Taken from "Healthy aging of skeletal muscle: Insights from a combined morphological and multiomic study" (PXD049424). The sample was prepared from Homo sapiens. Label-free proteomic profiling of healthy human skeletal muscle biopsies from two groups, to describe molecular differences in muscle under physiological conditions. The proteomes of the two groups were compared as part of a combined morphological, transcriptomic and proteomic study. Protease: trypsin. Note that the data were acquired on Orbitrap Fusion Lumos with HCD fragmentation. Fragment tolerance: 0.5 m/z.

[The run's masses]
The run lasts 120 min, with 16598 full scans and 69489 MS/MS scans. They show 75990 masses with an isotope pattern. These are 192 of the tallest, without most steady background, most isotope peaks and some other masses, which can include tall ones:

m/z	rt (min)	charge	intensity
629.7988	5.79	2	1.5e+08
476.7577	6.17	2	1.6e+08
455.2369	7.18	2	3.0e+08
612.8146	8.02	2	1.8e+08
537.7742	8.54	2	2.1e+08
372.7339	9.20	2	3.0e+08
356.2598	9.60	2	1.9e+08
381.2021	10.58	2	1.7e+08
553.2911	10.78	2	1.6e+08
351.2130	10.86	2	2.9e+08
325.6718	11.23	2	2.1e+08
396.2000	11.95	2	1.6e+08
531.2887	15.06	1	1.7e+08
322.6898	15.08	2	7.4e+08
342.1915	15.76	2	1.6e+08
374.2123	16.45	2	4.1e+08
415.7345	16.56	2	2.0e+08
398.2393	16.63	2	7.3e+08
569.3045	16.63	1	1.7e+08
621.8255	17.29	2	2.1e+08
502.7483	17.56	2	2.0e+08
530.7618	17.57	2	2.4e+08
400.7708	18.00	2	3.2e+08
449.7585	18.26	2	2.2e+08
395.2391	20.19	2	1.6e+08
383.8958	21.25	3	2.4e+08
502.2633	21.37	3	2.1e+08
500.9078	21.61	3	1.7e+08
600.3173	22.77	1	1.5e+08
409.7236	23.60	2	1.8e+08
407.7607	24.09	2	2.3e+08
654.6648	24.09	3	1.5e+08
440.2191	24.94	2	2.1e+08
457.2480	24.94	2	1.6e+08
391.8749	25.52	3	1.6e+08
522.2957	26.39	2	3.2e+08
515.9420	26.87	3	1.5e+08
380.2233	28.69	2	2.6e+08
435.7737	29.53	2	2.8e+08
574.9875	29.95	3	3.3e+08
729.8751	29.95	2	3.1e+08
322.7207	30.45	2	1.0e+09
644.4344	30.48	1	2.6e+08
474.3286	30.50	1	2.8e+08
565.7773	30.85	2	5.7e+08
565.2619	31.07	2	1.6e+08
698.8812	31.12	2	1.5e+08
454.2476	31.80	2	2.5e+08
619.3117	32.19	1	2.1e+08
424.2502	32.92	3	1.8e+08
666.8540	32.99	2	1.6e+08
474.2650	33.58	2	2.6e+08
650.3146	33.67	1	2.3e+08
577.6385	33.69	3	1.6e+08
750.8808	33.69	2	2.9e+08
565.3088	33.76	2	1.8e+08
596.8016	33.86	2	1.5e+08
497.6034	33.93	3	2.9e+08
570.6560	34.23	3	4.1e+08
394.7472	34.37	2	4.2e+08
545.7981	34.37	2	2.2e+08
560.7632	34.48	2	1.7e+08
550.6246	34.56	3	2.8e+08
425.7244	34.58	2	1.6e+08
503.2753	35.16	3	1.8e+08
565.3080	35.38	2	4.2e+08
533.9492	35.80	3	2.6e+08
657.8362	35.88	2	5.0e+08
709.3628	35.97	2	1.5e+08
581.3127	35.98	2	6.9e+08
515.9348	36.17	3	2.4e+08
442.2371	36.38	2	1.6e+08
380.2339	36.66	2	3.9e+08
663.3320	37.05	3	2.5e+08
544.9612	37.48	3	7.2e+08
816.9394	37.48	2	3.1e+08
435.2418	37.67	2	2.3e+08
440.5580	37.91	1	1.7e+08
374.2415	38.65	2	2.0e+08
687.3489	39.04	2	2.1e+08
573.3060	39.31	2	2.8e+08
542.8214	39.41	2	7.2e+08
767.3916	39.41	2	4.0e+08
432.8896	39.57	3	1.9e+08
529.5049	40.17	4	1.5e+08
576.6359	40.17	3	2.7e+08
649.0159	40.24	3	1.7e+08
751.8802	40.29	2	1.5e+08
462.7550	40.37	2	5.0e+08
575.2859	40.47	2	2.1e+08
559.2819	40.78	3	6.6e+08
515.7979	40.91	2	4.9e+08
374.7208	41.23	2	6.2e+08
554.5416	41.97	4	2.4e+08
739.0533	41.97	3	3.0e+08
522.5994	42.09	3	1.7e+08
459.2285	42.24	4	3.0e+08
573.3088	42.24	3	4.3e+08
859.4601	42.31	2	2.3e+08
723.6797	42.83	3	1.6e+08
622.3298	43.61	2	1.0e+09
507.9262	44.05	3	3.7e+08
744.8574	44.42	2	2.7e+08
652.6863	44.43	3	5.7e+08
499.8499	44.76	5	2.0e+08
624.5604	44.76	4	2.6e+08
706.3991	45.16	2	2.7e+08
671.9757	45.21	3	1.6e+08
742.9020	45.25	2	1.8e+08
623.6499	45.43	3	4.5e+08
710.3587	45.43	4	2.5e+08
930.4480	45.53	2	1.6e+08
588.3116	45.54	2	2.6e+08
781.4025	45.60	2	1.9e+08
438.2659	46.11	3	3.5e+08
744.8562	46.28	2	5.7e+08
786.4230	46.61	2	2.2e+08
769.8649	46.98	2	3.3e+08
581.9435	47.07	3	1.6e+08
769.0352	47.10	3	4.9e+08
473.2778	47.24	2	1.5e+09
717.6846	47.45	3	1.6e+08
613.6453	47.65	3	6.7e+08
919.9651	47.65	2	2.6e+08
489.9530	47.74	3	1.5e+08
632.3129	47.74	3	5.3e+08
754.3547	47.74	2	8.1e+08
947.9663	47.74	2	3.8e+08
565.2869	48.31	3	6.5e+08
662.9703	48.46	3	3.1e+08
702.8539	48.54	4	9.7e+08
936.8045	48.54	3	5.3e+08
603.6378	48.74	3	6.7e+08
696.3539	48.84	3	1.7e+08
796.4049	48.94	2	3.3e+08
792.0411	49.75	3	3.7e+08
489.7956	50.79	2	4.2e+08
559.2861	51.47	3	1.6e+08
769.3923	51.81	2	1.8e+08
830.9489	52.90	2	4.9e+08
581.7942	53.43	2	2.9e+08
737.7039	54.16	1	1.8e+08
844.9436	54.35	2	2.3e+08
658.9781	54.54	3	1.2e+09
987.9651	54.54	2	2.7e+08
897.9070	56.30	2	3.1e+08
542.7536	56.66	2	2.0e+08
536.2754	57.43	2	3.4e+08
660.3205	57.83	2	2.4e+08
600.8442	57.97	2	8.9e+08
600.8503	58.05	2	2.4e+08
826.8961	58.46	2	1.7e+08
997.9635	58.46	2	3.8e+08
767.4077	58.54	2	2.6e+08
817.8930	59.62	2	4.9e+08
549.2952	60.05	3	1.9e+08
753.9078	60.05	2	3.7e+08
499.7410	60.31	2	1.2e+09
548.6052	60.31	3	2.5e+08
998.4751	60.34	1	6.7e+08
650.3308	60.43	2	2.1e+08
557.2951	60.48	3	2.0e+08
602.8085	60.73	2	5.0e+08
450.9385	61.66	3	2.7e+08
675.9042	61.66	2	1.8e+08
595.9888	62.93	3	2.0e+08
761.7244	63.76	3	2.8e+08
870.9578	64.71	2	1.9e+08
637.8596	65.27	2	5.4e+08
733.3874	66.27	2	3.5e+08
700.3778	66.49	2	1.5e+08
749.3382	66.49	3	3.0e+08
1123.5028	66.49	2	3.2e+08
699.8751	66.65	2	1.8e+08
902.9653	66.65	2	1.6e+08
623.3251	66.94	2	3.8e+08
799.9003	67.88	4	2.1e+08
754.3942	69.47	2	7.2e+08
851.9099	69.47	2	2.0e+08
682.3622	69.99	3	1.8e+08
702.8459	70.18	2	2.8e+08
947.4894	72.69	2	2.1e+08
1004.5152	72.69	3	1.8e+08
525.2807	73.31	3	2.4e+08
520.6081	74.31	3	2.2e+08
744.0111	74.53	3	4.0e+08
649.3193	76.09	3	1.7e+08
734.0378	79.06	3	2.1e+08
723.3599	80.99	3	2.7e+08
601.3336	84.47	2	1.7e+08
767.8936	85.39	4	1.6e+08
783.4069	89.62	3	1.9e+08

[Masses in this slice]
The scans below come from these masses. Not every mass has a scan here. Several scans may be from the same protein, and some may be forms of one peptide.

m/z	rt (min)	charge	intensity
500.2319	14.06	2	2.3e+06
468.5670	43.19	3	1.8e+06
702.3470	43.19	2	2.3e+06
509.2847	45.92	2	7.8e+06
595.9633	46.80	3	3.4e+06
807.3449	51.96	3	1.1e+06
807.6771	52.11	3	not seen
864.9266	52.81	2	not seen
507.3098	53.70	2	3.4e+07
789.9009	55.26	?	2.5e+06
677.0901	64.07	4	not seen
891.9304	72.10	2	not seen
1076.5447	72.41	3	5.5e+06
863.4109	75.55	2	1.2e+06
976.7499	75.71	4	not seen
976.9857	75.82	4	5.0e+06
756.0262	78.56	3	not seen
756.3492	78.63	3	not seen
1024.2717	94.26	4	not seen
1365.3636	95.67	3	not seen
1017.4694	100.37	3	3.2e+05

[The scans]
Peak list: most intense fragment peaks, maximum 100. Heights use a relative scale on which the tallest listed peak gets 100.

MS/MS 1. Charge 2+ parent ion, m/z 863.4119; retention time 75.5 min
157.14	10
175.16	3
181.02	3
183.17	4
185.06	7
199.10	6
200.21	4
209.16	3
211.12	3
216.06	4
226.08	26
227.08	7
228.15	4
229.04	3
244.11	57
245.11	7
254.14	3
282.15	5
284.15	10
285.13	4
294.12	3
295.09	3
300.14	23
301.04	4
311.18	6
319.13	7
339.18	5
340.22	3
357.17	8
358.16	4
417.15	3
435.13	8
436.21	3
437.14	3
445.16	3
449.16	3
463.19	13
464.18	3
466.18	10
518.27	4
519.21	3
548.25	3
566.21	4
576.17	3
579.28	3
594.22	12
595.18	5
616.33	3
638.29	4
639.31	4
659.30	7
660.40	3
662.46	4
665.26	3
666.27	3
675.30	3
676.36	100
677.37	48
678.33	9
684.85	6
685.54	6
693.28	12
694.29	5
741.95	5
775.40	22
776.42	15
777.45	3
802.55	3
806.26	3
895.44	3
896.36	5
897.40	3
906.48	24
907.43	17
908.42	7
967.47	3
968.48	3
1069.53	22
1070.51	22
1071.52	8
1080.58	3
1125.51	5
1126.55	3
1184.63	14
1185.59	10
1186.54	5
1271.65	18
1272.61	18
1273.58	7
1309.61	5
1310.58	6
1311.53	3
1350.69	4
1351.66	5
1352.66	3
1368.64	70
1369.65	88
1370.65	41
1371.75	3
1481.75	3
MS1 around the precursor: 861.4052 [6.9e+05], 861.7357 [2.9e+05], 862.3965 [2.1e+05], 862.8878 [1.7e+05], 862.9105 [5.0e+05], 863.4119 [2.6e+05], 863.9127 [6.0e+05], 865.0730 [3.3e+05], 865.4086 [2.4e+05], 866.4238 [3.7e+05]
Match: unidentified

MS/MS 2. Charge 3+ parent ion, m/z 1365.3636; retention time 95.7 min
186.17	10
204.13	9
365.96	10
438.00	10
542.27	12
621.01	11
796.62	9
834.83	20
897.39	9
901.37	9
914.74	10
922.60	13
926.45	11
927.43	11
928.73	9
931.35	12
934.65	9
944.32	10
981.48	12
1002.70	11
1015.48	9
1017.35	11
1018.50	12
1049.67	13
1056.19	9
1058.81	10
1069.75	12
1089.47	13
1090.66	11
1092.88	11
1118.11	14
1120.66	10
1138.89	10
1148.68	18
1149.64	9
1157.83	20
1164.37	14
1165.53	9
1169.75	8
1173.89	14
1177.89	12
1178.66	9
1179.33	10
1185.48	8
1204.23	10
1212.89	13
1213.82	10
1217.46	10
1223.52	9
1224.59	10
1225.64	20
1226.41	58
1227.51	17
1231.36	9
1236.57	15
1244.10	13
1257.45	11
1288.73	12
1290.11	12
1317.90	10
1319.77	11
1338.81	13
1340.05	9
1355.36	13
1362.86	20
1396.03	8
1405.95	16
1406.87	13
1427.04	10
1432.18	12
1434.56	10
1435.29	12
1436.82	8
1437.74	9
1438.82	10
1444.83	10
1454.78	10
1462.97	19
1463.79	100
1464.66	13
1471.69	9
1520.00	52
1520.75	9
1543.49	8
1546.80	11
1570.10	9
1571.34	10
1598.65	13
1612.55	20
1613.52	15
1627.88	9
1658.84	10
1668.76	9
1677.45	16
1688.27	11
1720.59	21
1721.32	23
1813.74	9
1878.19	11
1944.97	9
Match: unknown

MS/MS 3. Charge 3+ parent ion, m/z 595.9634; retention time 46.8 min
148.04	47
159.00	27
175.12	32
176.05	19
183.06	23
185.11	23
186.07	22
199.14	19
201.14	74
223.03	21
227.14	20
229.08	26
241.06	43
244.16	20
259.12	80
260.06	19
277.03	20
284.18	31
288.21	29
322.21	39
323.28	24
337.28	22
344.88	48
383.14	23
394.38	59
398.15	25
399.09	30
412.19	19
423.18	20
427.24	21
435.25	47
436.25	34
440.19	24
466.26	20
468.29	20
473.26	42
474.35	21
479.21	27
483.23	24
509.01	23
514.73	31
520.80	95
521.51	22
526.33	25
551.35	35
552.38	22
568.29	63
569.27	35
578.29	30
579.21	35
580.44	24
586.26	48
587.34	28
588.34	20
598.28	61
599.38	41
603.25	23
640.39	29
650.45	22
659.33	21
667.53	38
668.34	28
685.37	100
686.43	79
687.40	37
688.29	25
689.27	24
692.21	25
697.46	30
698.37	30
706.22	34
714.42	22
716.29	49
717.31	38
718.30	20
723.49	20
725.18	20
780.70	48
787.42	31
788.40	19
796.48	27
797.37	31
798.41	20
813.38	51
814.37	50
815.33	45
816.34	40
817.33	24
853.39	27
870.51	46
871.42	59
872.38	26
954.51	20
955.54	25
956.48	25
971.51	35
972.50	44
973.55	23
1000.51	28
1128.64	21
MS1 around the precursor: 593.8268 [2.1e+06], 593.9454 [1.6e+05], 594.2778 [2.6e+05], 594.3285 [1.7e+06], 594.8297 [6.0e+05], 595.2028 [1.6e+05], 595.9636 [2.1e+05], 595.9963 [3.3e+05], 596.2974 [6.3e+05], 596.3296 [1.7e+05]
Match: FTC[Carbamidomethyl]HGLVTGQSYIFR, 99%
Annotated peaks:
175.12,y1
322.21,y2
435.25,y3
551.35,b10 2+
598.28,y4
603.25,b5
685.37,y5
716.29,b6
813.38,y6
853.39,y7-NH3
870.51,y7
971.51,y8

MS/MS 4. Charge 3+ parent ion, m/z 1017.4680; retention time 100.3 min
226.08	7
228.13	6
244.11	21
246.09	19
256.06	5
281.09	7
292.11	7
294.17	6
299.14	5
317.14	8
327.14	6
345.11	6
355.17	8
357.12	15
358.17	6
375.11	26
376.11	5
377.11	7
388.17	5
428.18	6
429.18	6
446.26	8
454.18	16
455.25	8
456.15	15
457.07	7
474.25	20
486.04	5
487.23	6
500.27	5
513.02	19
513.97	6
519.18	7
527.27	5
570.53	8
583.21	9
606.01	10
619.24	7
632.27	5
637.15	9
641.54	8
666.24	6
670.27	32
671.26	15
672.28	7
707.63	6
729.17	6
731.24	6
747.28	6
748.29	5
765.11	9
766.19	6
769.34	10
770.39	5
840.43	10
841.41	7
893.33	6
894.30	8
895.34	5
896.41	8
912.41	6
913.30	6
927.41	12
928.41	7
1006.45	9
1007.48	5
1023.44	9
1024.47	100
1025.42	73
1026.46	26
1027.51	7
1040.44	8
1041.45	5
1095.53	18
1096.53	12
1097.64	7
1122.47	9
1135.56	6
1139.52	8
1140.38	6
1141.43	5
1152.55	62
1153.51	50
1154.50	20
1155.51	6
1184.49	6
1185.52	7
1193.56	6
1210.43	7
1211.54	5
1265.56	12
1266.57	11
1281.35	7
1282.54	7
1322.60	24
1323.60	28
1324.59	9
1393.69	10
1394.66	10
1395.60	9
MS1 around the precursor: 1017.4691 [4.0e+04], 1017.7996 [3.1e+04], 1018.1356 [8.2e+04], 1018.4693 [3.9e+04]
Match: ENMVYQFQVAAMNMAGLGAPSAVSEC[Carbamidomethyl]FK, 99%
Annotated peaks:
226.08,b2-H2O
244.11,b2
292.11,y4 2+
294.17,y2
357.12,b3-H2O
375.11,b3
376.11,b3 iso1
454.18,y3
456.15,b4-H2O
474.25,b4
513.02,y9 2+
583.21,y4
606.01,b10 2+
619.24,b5-H2O
637.15,b5
670.27,y5
671.26,y5 iso1
747.28,b6-H2O
769.34,y6
770.39,y6 iso1
840.43,y7
893.33,b16 2+
894.30,b7-H2O
912.41,b7
927.41,y8
928.41,y8 iso1
1006.45,y9-H2O or y20 2+
1023.44,b8-NH3
1024.47,y9
1025.42,y9 iso1
1040.44,b8
1041.45,b8 iso1
1095.53,y10
1096.53,y10 iso1
1122.47,b9-NH3
1139.52,b9
1140.38,b9 iso1
1152.55,y11
1153.51,y11 iso1
1193.56,b10-NH3
1265.56,y12
1266.57,y12 iso1
1322.60,y13
1393.69,y14

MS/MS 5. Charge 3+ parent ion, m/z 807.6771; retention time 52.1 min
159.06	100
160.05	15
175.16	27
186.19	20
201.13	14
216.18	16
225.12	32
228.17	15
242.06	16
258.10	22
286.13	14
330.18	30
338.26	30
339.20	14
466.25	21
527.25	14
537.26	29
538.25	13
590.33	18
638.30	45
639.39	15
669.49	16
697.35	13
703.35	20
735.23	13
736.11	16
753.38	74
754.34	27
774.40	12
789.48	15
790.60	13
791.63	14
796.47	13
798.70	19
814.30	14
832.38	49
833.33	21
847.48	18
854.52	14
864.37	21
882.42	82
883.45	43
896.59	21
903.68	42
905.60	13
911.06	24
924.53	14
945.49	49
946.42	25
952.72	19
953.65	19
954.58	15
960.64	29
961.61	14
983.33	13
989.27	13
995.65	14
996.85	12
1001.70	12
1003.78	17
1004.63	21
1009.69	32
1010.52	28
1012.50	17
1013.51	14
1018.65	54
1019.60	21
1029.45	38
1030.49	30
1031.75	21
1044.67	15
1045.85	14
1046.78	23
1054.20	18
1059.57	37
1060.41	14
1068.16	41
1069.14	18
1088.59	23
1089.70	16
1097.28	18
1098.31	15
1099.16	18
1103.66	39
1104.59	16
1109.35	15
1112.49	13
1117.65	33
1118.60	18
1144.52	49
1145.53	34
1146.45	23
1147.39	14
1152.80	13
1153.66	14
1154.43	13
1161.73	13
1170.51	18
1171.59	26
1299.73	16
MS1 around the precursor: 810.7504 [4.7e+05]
Match: YGMHTLEIN[Deamidated]GC[Carbamidomethyl]DFEDTAQYR, 95%
Annotated peaks:
175.16,y1
338.26,y2
466.25,y3
537.26,y4
538.25,y4 iso1
590.33,b5
638.30,y5
703.35,b6
753.38,y6
754.34,y6 iso1
832.38,b7
833.33,b7 iso1
864.37,y7-H2O
882.42,y7
883.45,y7 iso1
945.49,b8
946.42,b8 iso1
1012.50,y8-NH3
1013.51,y8-NH3 iso1
1029.45,y8
1030.49,y8 iso1
1117.65,b10
1118.60,b10 iso1
1144.52,y9
1145.53,y9 iso1

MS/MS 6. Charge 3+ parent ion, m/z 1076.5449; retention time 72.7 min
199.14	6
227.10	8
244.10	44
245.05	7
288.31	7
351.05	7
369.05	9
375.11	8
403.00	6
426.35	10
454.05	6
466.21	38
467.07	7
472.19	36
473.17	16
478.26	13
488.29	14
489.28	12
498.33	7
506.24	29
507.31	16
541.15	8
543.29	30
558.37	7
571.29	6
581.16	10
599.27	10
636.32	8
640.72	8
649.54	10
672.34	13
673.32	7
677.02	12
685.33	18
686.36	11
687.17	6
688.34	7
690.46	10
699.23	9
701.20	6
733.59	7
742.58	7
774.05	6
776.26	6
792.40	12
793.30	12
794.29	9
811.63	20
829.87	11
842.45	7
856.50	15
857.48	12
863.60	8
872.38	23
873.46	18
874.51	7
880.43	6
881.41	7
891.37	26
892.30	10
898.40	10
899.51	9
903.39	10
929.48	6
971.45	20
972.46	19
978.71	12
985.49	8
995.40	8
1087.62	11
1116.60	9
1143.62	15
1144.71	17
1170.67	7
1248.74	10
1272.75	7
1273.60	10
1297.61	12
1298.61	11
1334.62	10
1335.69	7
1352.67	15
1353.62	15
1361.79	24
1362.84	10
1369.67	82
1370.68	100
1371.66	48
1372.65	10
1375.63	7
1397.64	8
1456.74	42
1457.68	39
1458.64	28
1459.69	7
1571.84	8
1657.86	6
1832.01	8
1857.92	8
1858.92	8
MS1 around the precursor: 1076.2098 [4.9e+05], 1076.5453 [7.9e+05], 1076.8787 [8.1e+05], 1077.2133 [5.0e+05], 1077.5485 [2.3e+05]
Match: KYTLPPGVDPTQ[Deamidated]VSSSLSPEGTLTVEAPMPK, 55%; else KYTLPPGVDPTQVSSSLSPEGTLTVEAPMPK as its M+1 isotope, 5%; else none of these, 40%
The 1 Da shift has two readings: isotope or deamidation.
Annotated peaks for the first candidate:
227.10,y2-NH3
244.10,y2
472.19,y4
473.17,y4 iso1
478.26,a4
488.29,b4-H2O
506.24,b4
543.29,y5
672.34,y6
673.32,y6 iso1
685.33,y13 2+
699.23,b13 2+
829.87,b16 2+
856.50,b8
863.60,y17-H2O 2+
872.38,y8
971.45,b9
978.71,b19 2+
985.49,y9
1143.62,y11
1272.75,y12
1334.62,b26-NH3 2+ or b26-H2O 2+
1352.67,y13-NH3 or y27-H2O 2+
1361.79,y27 2+
1369.67,y13
1397.64,b13
1456.74,y14
1457.68,y14 iso1
1571.84,b15
1858.92,b18

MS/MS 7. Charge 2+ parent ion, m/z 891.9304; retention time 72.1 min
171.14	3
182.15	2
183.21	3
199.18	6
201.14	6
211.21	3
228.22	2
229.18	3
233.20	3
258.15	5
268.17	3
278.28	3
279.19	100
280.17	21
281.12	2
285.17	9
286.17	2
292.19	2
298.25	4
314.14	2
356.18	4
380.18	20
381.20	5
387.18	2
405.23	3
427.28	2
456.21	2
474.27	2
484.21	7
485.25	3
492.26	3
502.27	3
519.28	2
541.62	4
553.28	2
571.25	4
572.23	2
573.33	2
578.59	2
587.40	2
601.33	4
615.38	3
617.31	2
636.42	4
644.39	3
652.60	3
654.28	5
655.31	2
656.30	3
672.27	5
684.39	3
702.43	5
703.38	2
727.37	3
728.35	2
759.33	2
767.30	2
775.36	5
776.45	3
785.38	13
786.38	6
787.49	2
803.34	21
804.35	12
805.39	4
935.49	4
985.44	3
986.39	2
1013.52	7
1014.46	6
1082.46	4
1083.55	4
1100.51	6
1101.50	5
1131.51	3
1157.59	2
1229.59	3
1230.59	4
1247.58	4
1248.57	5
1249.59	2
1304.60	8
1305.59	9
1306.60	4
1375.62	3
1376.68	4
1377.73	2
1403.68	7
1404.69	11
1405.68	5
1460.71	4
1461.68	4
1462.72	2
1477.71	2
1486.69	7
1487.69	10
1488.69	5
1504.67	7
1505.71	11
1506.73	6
Match: FHAGASTMPLSFGVTPY, 99%
Annotated peaks:
182.15,y1
279.19,y2
285.17,b2
356.18,b3
380.18,y3
381.20,y3 iso1
456.21,a5
484.21,b5
485.25,b5 iso1
553.28,b6-H2O
571.25,b6
644.39,a7
654.28,b7-H2O
672.27,b7
775.36,a8
785.38,b8-H2O
786.38,b8-H2O iso1
803.34,b8
804.35,b8 iso1
985.44,a10
1013.52,b10
1014.46,b10 iso1
1082.46,b11-H2O
1100.51,b11
1101.50,b11 iso1
1229.59,b12-H2O
1247.58,b12
1304.60,b13
1403.68,b14
1486.69,b15-H2O
1487.69,b15-NH3
1488.69,b15-NH3 iso1
1504.67,b15

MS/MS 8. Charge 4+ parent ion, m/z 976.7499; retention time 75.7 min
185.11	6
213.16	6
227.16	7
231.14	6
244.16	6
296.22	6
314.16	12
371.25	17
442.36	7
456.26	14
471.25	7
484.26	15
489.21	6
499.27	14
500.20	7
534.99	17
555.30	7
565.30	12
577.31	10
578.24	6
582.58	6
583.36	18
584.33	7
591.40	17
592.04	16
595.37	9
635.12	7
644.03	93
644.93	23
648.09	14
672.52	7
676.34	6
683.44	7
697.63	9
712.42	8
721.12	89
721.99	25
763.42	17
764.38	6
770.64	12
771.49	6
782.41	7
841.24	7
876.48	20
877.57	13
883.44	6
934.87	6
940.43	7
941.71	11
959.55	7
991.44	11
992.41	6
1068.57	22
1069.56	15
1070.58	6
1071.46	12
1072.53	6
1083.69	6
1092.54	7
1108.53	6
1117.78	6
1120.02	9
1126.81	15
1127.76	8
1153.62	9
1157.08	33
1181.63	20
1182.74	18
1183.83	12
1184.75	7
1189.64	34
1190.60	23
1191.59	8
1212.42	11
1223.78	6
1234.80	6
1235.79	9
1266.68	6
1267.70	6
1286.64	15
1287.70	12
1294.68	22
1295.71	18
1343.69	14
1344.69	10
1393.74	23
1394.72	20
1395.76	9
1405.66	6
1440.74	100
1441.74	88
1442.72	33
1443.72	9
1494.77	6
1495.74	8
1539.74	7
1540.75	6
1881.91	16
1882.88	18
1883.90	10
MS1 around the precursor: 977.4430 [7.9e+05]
Match: SRPSAPWTGQIIVTEEEPSEGIVPGPPTDLSVTEATR, 99%
Annotated peaks:
227.16,b2-NH3
244.16,b2
442.36,b8 2+
499.27,b5
534.99,b10 2+
577.31,y5
591.40,b11 2+
595.37,y11 2+
644.03,y12 2+
648.09,b12 2+
672.52,y13 2+
676.34,y6
697.63,b13 2+
721.12,y14 2+
763.42,y7
770.64,y15 2+
782.41,b7
876.48,y8
877.57,y8 iso1
883.44,b8
940.43,b9
941.71,b17 2+
991.44,y9
992.41,y9 iso1
1068.57,b10
1069.56,b10 iso1
1092.54,y10
1126.81,b21 2+
1153.62,a11
1181.63,b11
1182.74,b11 iso1
1189.64,y11
1190.60,y11 iso1
1223.78,b23-H2O 2+
1266.68,a12
1286.64,y12
1287.70,y12 iso1
1294.68,b12
1295.71,b12 iso1
1343.69,y13
1344.69,y13 iso1
1393.74,b13
1394.72,b13 iso1
1440.74,y14
1441.74,y14 iso1
1494.77,b14
1539.74,y15
1540.75,y15 iso1
1881.91,b17
1882.88,b17 iso1

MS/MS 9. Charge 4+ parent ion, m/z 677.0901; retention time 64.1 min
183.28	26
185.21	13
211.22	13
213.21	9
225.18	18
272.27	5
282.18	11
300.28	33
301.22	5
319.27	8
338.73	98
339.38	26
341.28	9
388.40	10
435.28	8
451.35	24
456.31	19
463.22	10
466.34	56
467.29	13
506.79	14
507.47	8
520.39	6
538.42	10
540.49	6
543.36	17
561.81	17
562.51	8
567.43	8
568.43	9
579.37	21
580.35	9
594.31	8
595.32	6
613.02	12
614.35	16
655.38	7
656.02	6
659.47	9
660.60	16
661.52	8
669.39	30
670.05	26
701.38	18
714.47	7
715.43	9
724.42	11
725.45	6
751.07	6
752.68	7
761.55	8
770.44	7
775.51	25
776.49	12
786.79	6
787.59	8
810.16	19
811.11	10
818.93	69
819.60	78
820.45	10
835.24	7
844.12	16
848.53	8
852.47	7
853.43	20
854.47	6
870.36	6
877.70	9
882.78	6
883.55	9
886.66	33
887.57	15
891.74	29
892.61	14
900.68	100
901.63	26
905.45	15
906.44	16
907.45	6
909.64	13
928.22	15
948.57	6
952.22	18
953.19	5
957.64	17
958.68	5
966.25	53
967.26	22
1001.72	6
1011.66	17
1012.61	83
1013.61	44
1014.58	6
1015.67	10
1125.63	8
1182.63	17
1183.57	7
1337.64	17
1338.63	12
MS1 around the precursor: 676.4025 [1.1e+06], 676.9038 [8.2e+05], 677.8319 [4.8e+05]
Match: HSLLSGEEKENLPSDYMVPIFSGR, 99%
Annotated peaks:
225.18,b2
319.27,y3
338.73,y6 2+
388.40,y7 2+
451.35,b4
466.34,y4
467.29,y4 iso1
520.39,b5-H2O
538.42,b5
567.43,a6
579.37,y5
580.35,y5 iso1
613.02,b11 2+
660.60,b12-H2O 2+
669.39,b12 2+
724.42,b7
725.45,b7 iso1
761.55,b14 2+
775.51,y7
776.49,y7 iso1
810.16,b15-H2O 2+
818.93,b15 2+
853.43,b8
854.47,b8 iso1
900.68,b16 2+
906.44,y8
907.45,y8 iso1
966.25,b17 2+
1015.67,b18 2+
1337.64,b12
1338.63,b12 iso1

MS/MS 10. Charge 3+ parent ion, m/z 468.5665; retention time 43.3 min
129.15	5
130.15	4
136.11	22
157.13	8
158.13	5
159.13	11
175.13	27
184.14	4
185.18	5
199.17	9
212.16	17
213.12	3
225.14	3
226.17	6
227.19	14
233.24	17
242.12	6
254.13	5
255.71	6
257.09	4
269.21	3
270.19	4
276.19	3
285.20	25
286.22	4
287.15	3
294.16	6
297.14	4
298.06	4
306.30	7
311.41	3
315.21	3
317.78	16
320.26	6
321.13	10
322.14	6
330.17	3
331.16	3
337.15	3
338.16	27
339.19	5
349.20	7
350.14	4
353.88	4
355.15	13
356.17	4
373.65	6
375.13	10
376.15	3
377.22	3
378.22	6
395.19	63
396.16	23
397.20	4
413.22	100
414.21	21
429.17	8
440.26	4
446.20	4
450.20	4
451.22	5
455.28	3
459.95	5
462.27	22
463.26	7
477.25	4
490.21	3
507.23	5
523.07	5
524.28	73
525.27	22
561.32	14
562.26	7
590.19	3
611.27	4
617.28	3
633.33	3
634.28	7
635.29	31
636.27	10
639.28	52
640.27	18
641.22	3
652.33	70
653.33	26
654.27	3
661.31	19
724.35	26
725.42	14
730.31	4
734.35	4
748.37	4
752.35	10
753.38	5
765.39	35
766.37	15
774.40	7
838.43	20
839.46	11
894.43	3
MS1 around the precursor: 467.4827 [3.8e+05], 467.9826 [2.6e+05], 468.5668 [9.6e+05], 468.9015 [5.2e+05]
Match: HFQPEIQWYR, 99%
Annotated peaks:
136.11,Y immonium
157.13,y1-H2O
159.13,W immonium
175.13,y1
285.20,b2
321.13,y2-NH3
338.16,y2
395.19,b3-H2O
413.22,b3
414.21,b3 iso1
524.28,y3
525.27,y3 iso1
635.29,y4-NH3
636.27,y4-NH3 iso1
639.28,b5
640.27,b5 iso1
652.33,y4
653.33,y4 iso1
752.35,b6
753.38,b6 iso1
765.39,y5
766.37,y5 iso1
894.43,y6

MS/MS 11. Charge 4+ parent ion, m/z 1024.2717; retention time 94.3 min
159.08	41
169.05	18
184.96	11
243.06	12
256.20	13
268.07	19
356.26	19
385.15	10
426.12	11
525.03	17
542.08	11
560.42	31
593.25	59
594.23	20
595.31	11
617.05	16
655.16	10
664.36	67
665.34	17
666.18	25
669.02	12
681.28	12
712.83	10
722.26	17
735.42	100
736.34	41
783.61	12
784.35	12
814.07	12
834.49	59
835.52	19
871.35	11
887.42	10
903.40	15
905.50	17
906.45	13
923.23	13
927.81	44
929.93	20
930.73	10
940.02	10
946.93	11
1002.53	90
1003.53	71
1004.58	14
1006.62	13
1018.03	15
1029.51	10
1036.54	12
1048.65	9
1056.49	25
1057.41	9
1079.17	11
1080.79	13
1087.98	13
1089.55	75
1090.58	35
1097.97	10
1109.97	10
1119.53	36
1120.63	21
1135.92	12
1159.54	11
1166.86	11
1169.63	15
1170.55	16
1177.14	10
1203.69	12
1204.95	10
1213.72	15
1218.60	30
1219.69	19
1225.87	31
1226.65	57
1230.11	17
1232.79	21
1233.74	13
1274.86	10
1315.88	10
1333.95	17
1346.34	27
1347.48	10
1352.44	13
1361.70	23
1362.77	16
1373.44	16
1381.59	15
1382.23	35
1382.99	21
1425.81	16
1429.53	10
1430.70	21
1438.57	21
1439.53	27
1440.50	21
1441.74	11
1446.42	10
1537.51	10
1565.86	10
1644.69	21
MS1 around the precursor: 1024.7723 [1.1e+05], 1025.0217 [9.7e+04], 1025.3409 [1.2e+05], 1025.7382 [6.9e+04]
Match: LPEEWSQ[Deamidated]WLGGSSWPGYVRPLPPAAIESPAVAAPAYSR, 40%; else LPEEWSQWLGGSSWPGYVRPLPPAAIESPAVAAPAYSR as its M+1 isotope, 35%; else LPEEWSQWLGGSSWPGYVR[Deamidated]PLPPAAIESPAVAAPAYSR, 10%
Annotated peaks for the first candidate:
159.08,W immonium
593.25,y5
594.23,y5 iso1
664.36,y6
665.34,y6 iso1
735.42,y7
736.34,y7 iso1
834.49,y8
835.52,y8 iso1
871.35,b7
887.42,y9-H2O
905.50,y9
1002.53,y10
1003.53,y10 iso1
1018.03,y20 2+
1029.51,a8
1089.55,y11
1090.58,y11 iso1
1170.55,b9
1177.14,y23 2+
1218.60,y12
1219.69,y12 iso1
1225.87,y24 2+
1382.23,b25 2+
1644.69,b14

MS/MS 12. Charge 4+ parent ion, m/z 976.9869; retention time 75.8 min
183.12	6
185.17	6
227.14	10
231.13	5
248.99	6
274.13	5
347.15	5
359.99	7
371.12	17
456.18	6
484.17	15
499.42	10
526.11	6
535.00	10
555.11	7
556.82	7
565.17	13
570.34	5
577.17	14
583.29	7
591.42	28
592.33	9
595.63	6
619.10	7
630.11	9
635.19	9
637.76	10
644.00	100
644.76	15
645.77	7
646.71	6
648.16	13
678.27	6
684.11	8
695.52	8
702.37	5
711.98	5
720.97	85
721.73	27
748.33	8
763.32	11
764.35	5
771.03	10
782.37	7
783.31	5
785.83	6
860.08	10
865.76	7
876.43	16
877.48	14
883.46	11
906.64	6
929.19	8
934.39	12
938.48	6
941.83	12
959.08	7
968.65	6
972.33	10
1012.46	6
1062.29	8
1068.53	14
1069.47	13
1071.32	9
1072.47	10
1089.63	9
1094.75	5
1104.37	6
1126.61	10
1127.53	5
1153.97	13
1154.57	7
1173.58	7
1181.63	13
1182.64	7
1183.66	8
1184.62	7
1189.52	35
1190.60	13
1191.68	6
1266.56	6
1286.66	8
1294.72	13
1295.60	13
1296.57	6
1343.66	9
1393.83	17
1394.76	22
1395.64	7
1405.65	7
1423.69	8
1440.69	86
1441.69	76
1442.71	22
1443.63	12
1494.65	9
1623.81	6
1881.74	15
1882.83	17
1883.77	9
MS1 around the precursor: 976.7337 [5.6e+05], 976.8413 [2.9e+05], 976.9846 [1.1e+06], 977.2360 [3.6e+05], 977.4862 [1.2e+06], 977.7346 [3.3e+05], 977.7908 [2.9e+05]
Match: SRPSAPWTGQ[Deamidated]IIVTEEEPSEGIVPGPPTDLSVTEATR, 40%; else SRPSAPWTGQIIVTEEEPSEGIVPGPPTDLSVTEATR as its M+1 isotope, 30%; else none of these, 30%
The 1 Da shift has two readings: isotope or deamidation.
Annotated peaks for the first candidate:
227.14,b2-NH3
347.15,y3
577.17,y5
644.00,y12 2+
648.16,b12 2+
720.97,y14 2+
748.33,b14 2+
763.32,y7
782.37,b7
876.43,y8
883.46,b8
941.83,b17 2+
1012.46,y20 2+
1089.63,b20-H2O 2+
1154.57,a11
1183.66,b22 2+
1189.52,y11
1190.60,y11 iso1
1286.66,y12
1343.66,y13
1394.76,b13
1395.64,b13 iso1
1423.69,y14-NH3
1440.69,y14
1441.69,y14 iso1

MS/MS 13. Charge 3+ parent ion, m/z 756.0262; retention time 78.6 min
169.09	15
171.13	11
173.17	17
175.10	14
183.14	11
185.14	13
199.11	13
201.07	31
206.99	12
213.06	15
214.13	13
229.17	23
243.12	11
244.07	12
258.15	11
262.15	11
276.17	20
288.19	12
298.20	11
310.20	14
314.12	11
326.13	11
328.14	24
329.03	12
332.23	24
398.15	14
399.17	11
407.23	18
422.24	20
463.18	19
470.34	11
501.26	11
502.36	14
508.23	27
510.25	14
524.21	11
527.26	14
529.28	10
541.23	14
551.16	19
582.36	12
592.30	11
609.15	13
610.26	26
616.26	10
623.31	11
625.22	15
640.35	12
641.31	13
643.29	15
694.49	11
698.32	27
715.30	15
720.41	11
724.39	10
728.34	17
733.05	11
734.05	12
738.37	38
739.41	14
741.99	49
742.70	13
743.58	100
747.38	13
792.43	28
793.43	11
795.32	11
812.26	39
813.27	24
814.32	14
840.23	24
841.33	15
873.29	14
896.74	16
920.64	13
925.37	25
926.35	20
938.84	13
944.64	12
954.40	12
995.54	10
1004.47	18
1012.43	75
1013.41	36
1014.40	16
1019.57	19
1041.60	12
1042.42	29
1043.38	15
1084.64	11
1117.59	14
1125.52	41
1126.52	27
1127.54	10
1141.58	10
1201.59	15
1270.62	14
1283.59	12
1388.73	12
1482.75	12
Match: EVVVNVDDDGVISLNFEC[Carbamidomethyl]DK, 99%
Annotated peaks:
201.07,a2
229.17,b2
244.07,y2-H2O
262.15,y2
310.20,b3-H2O
328.14,b3
422.24,y3
463.18,y7 2+
524.21,b5-NH3
541.23,b5
551.16,y4
623.31,b6-NH3
640.35,b6
641.31,y11 2+
698.32,y5
738.37,b7-NH3
739.41,b7-NH3 iso1
795.32,y6-NH3
812.26,y6
813.27,y6 iso1
920.64,y16 2+
925.37,y7
1012.43,y8
1013.41,y8 iso1
1019.57,y18 2+
1042.42,b10
1043.38,b10 iso1
1125.52,y9
1126.52,y9 iso1
1141.58,b11

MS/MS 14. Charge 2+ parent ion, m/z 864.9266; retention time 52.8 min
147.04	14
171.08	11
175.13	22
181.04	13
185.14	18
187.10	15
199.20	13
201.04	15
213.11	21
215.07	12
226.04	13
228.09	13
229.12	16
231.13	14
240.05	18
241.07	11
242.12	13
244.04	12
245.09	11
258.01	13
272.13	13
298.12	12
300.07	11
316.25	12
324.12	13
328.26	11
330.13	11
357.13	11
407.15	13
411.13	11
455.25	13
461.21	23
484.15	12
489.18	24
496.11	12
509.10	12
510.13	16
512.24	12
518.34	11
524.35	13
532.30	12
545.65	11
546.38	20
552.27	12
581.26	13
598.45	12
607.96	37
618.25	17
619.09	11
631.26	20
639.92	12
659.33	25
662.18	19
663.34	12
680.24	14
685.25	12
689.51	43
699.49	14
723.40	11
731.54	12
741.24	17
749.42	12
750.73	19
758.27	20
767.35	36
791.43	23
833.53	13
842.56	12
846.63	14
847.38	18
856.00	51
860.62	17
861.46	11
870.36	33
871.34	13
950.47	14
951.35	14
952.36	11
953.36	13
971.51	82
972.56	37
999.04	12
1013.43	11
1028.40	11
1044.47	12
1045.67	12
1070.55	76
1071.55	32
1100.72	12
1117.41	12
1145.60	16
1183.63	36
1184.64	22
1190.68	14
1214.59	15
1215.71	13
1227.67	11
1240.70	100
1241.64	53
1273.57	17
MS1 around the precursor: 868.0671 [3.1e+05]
Relative to scan 3, this peptide measures about 57.03 Da lighter. The peaks in common include scan 3's y1, y4, y5, y7 and y8. Moved by the same mass: that scan's b6 to 659.33.
Match: FTCHGLVTGQSYIFR, 99%
Annotated peaks:
175.13,y1
231.13,b2-H2O
324.12,a3
461.21,a4
489.18,b4
581.26,y4-NH3
598.45,y4
631.26,a6
659.33,b6
685.25,y5
689.51,y12 2+
758.27,b7
791.43,y14 2+
856.00,precursor-H2O 2+
870.36,y7
871.34,y7 iso1
971.51,y8
972.56,y8 iso1
1044.47,b10
1070.55,y9
1071.55,y9 iso1
1183.63,y10
1184.64,y10 iso1
1240.70,y11
1241.64,y11 iso1

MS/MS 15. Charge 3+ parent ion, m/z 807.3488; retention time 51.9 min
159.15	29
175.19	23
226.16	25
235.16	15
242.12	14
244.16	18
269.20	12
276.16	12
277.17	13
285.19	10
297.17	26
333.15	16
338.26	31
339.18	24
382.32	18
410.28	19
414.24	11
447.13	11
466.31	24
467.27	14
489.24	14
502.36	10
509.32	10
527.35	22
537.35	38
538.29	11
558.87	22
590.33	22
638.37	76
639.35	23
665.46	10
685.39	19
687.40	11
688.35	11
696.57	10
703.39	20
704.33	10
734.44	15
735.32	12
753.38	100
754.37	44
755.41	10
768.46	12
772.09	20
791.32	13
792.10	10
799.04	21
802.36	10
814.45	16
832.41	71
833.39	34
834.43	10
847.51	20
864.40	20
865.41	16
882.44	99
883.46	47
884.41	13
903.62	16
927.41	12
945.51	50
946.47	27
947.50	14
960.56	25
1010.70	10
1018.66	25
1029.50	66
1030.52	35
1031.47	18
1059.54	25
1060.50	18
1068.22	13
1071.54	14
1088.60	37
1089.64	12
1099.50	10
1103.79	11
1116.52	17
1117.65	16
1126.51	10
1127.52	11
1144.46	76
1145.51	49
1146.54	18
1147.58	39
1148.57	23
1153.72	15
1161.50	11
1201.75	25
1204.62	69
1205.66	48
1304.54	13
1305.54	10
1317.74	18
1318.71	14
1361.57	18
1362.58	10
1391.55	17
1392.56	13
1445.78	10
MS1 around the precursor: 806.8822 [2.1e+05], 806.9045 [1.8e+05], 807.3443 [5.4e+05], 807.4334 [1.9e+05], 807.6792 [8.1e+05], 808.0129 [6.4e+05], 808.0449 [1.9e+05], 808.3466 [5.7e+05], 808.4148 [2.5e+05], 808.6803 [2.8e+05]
Compared with scan 5, the neutral mass is about 0.98 Da lighter. Recurring here: scan 5's y2, y3, y4, y5, y6, y7, y8 and y9.
Match: YGMHTLEINGC[Carbamidomethyl]DFEDTAQYR, 99%
Annotated peaks:
175.19,y1
269.20,y4 2+
338.26,y2
466.31,y3
489.24,b4
537.35,y4
538.29,y4 iso1
558.87,b10 2+
590.33,b5
638.37,y5
639.35,y5 iso1
685.39,b6-H2O
696.57,b12 2+
703.39,b6
704.33,b6 iso1
753.38,y6
754.37,y6 iso1
832.41,b7
833.39,b7 iso1
864.40,y7-H2O
882.44,y7
883.46,y7 iso1
945.51,b8
946.47,b8 iso1
1029.50,y8
1030.52,y8 iso1
1059.54,b9
1060.50,b9 iso1
1116.52,b10
1126.51,y9-H2O
1127.52,y9-NH3
1144.46,y9
1145.51,y9 iso1
1304.54,y10
1305.54,y10 iso1
1361.57,y11
1362.58,y11 iso1
1391.55,b12
1392.56,b12 iso1

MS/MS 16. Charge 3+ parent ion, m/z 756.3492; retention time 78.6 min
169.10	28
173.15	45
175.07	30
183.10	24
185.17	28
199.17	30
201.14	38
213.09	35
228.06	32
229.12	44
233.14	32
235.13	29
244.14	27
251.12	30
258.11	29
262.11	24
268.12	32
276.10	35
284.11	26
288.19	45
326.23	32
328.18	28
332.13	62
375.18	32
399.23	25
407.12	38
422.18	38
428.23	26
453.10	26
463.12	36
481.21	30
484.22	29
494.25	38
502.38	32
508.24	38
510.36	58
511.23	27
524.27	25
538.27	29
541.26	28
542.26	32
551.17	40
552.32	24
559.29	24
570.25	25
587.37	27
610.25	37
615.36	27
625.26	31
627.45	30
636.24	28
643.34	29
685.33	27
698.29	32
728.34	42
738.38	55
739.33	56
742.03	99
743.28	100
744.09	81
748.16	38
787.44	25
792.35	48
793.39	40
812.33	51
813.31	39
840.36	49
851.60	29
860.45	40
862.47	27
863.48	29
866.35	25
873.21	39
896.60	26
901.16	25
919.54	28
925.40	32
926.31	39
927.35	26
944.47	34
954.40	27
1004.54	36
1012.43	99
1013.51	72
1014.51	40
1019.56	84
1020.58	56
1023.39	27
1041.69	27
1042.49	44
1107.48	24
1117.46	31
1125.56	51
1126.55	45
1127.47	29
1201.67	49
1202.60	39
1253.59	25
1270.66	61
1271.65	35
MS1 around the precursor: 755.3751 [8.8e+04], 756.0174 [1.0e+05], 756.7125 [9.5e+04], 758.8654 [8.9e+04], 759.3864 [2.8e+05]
Relative to scan 13, this peptide measures about 0.97 Da heavier. Shared peaks include scan 13's y2, y3, y4, y5, y6, y7, y8 and y9.
Match: EVVVN[Deamidated]VDDDGVISLNFEC[Carbamidomethyl]DK, 65%; else EVVVNVDDDGVISLN[Deamidated]FEC[Carbamidomethyl]DK, 15%; else EVVVNVDDDGVISLNFEC[Carbamidomethyl]DK as its M+1 isotope, 5%
Annotated peaks for the first candidate:
201.14,a2
229.12,b2
244.14,y2-H2O
262.11,y2
328.18,b3
399.23,a4
422.18,y3
524.27,b5-H2O
542.26,b5
551.17,y4
698.29,y5
728.34,b14 2+
812.33,y6
863.48,y15 2+
925.40,y7
1012.43,y8
1013.51,y8 iso1
1107.48,y9-H2O
1125.56,y9
1126.55,y9 iso1

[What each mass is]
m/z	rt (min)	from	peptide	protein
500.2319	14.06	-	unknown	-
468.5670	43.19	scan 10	HFQPEIQWYR	MYOM1
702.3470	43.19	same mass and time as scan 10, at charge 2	HFQPEIQWYR	MYOM1
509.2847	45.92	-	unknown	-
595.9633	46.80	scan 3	FTC[Carbamidomethyl]HGLVTGQSYIFR	MYOM1
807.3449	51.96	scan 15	YGMHTLEINGC[Carbamidomethyl]DFEDTAQYR	MYOM1
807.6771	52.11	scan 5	YGMHTLEIN[Deamidated]GC[Carbamidomethyl]DFEDTAQYR	MYOM1
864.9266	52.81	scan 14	FTCHGLVTGQSYIFR	MYOM1
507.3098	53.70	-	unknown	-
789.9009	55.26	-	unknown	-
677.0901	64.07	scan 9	HSLLSGEEKENLPSDYMVPIFSGR	MYOM1
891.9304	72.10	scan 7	FHAGASTMPLSFGVTPY	MYOM1
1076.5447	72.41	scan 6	KYTLPPGVDPTQ[Deamidated]VSSSLSPEGTLTVEAPMPK (uncertain)	HSPB1, if the peptide is right
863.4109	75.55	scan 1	unknown	-
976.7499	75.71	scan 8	SRPSAPWTGQIIVTEEEPSEGIVPGPPTDLSVTEATR	MYOM1
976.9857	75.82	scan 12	SRPSAPWTGQ[Deamidated]IIVTEEEPSEGIVPGPPTDLSVTEATR (only a guess)	MYOM1, if the peptide is right
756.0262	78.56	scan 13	EVVVNVDDDGVISLNFEC[Carbamidomethyl]DK	MYOM1
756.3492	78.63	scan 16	EVVVN[Deamidated]VDDDGVISLNFEC[Carbamidomethyl]DK (modification uncertain)	MYOM1
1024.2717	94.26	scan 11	LPEEWSQ[Deamidated]WLGGSSWPGYVRPLPPAAIESPAVAAPAYSR (modification uncertain)	HSPB1
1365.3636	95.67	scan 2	unknown	-
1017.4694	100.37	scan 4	ENMVYQFQVAAMNMAGLGAPSAVSEC[Carbamidomethyl]FK	MYOM1

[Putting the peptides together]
- Scans 3, 4, 5, 7, 8, 9, 10, 13, 14, 15 and 16: 8 peptides of Myomesin-1 (MYOM1, P52179). These scans cover residues 121-144, 332-351, 381-397, 436-445, 615-651, 796-810, 1003-1030 and 1143-1162 of its 1685 residues. Scan 12 may belong here too.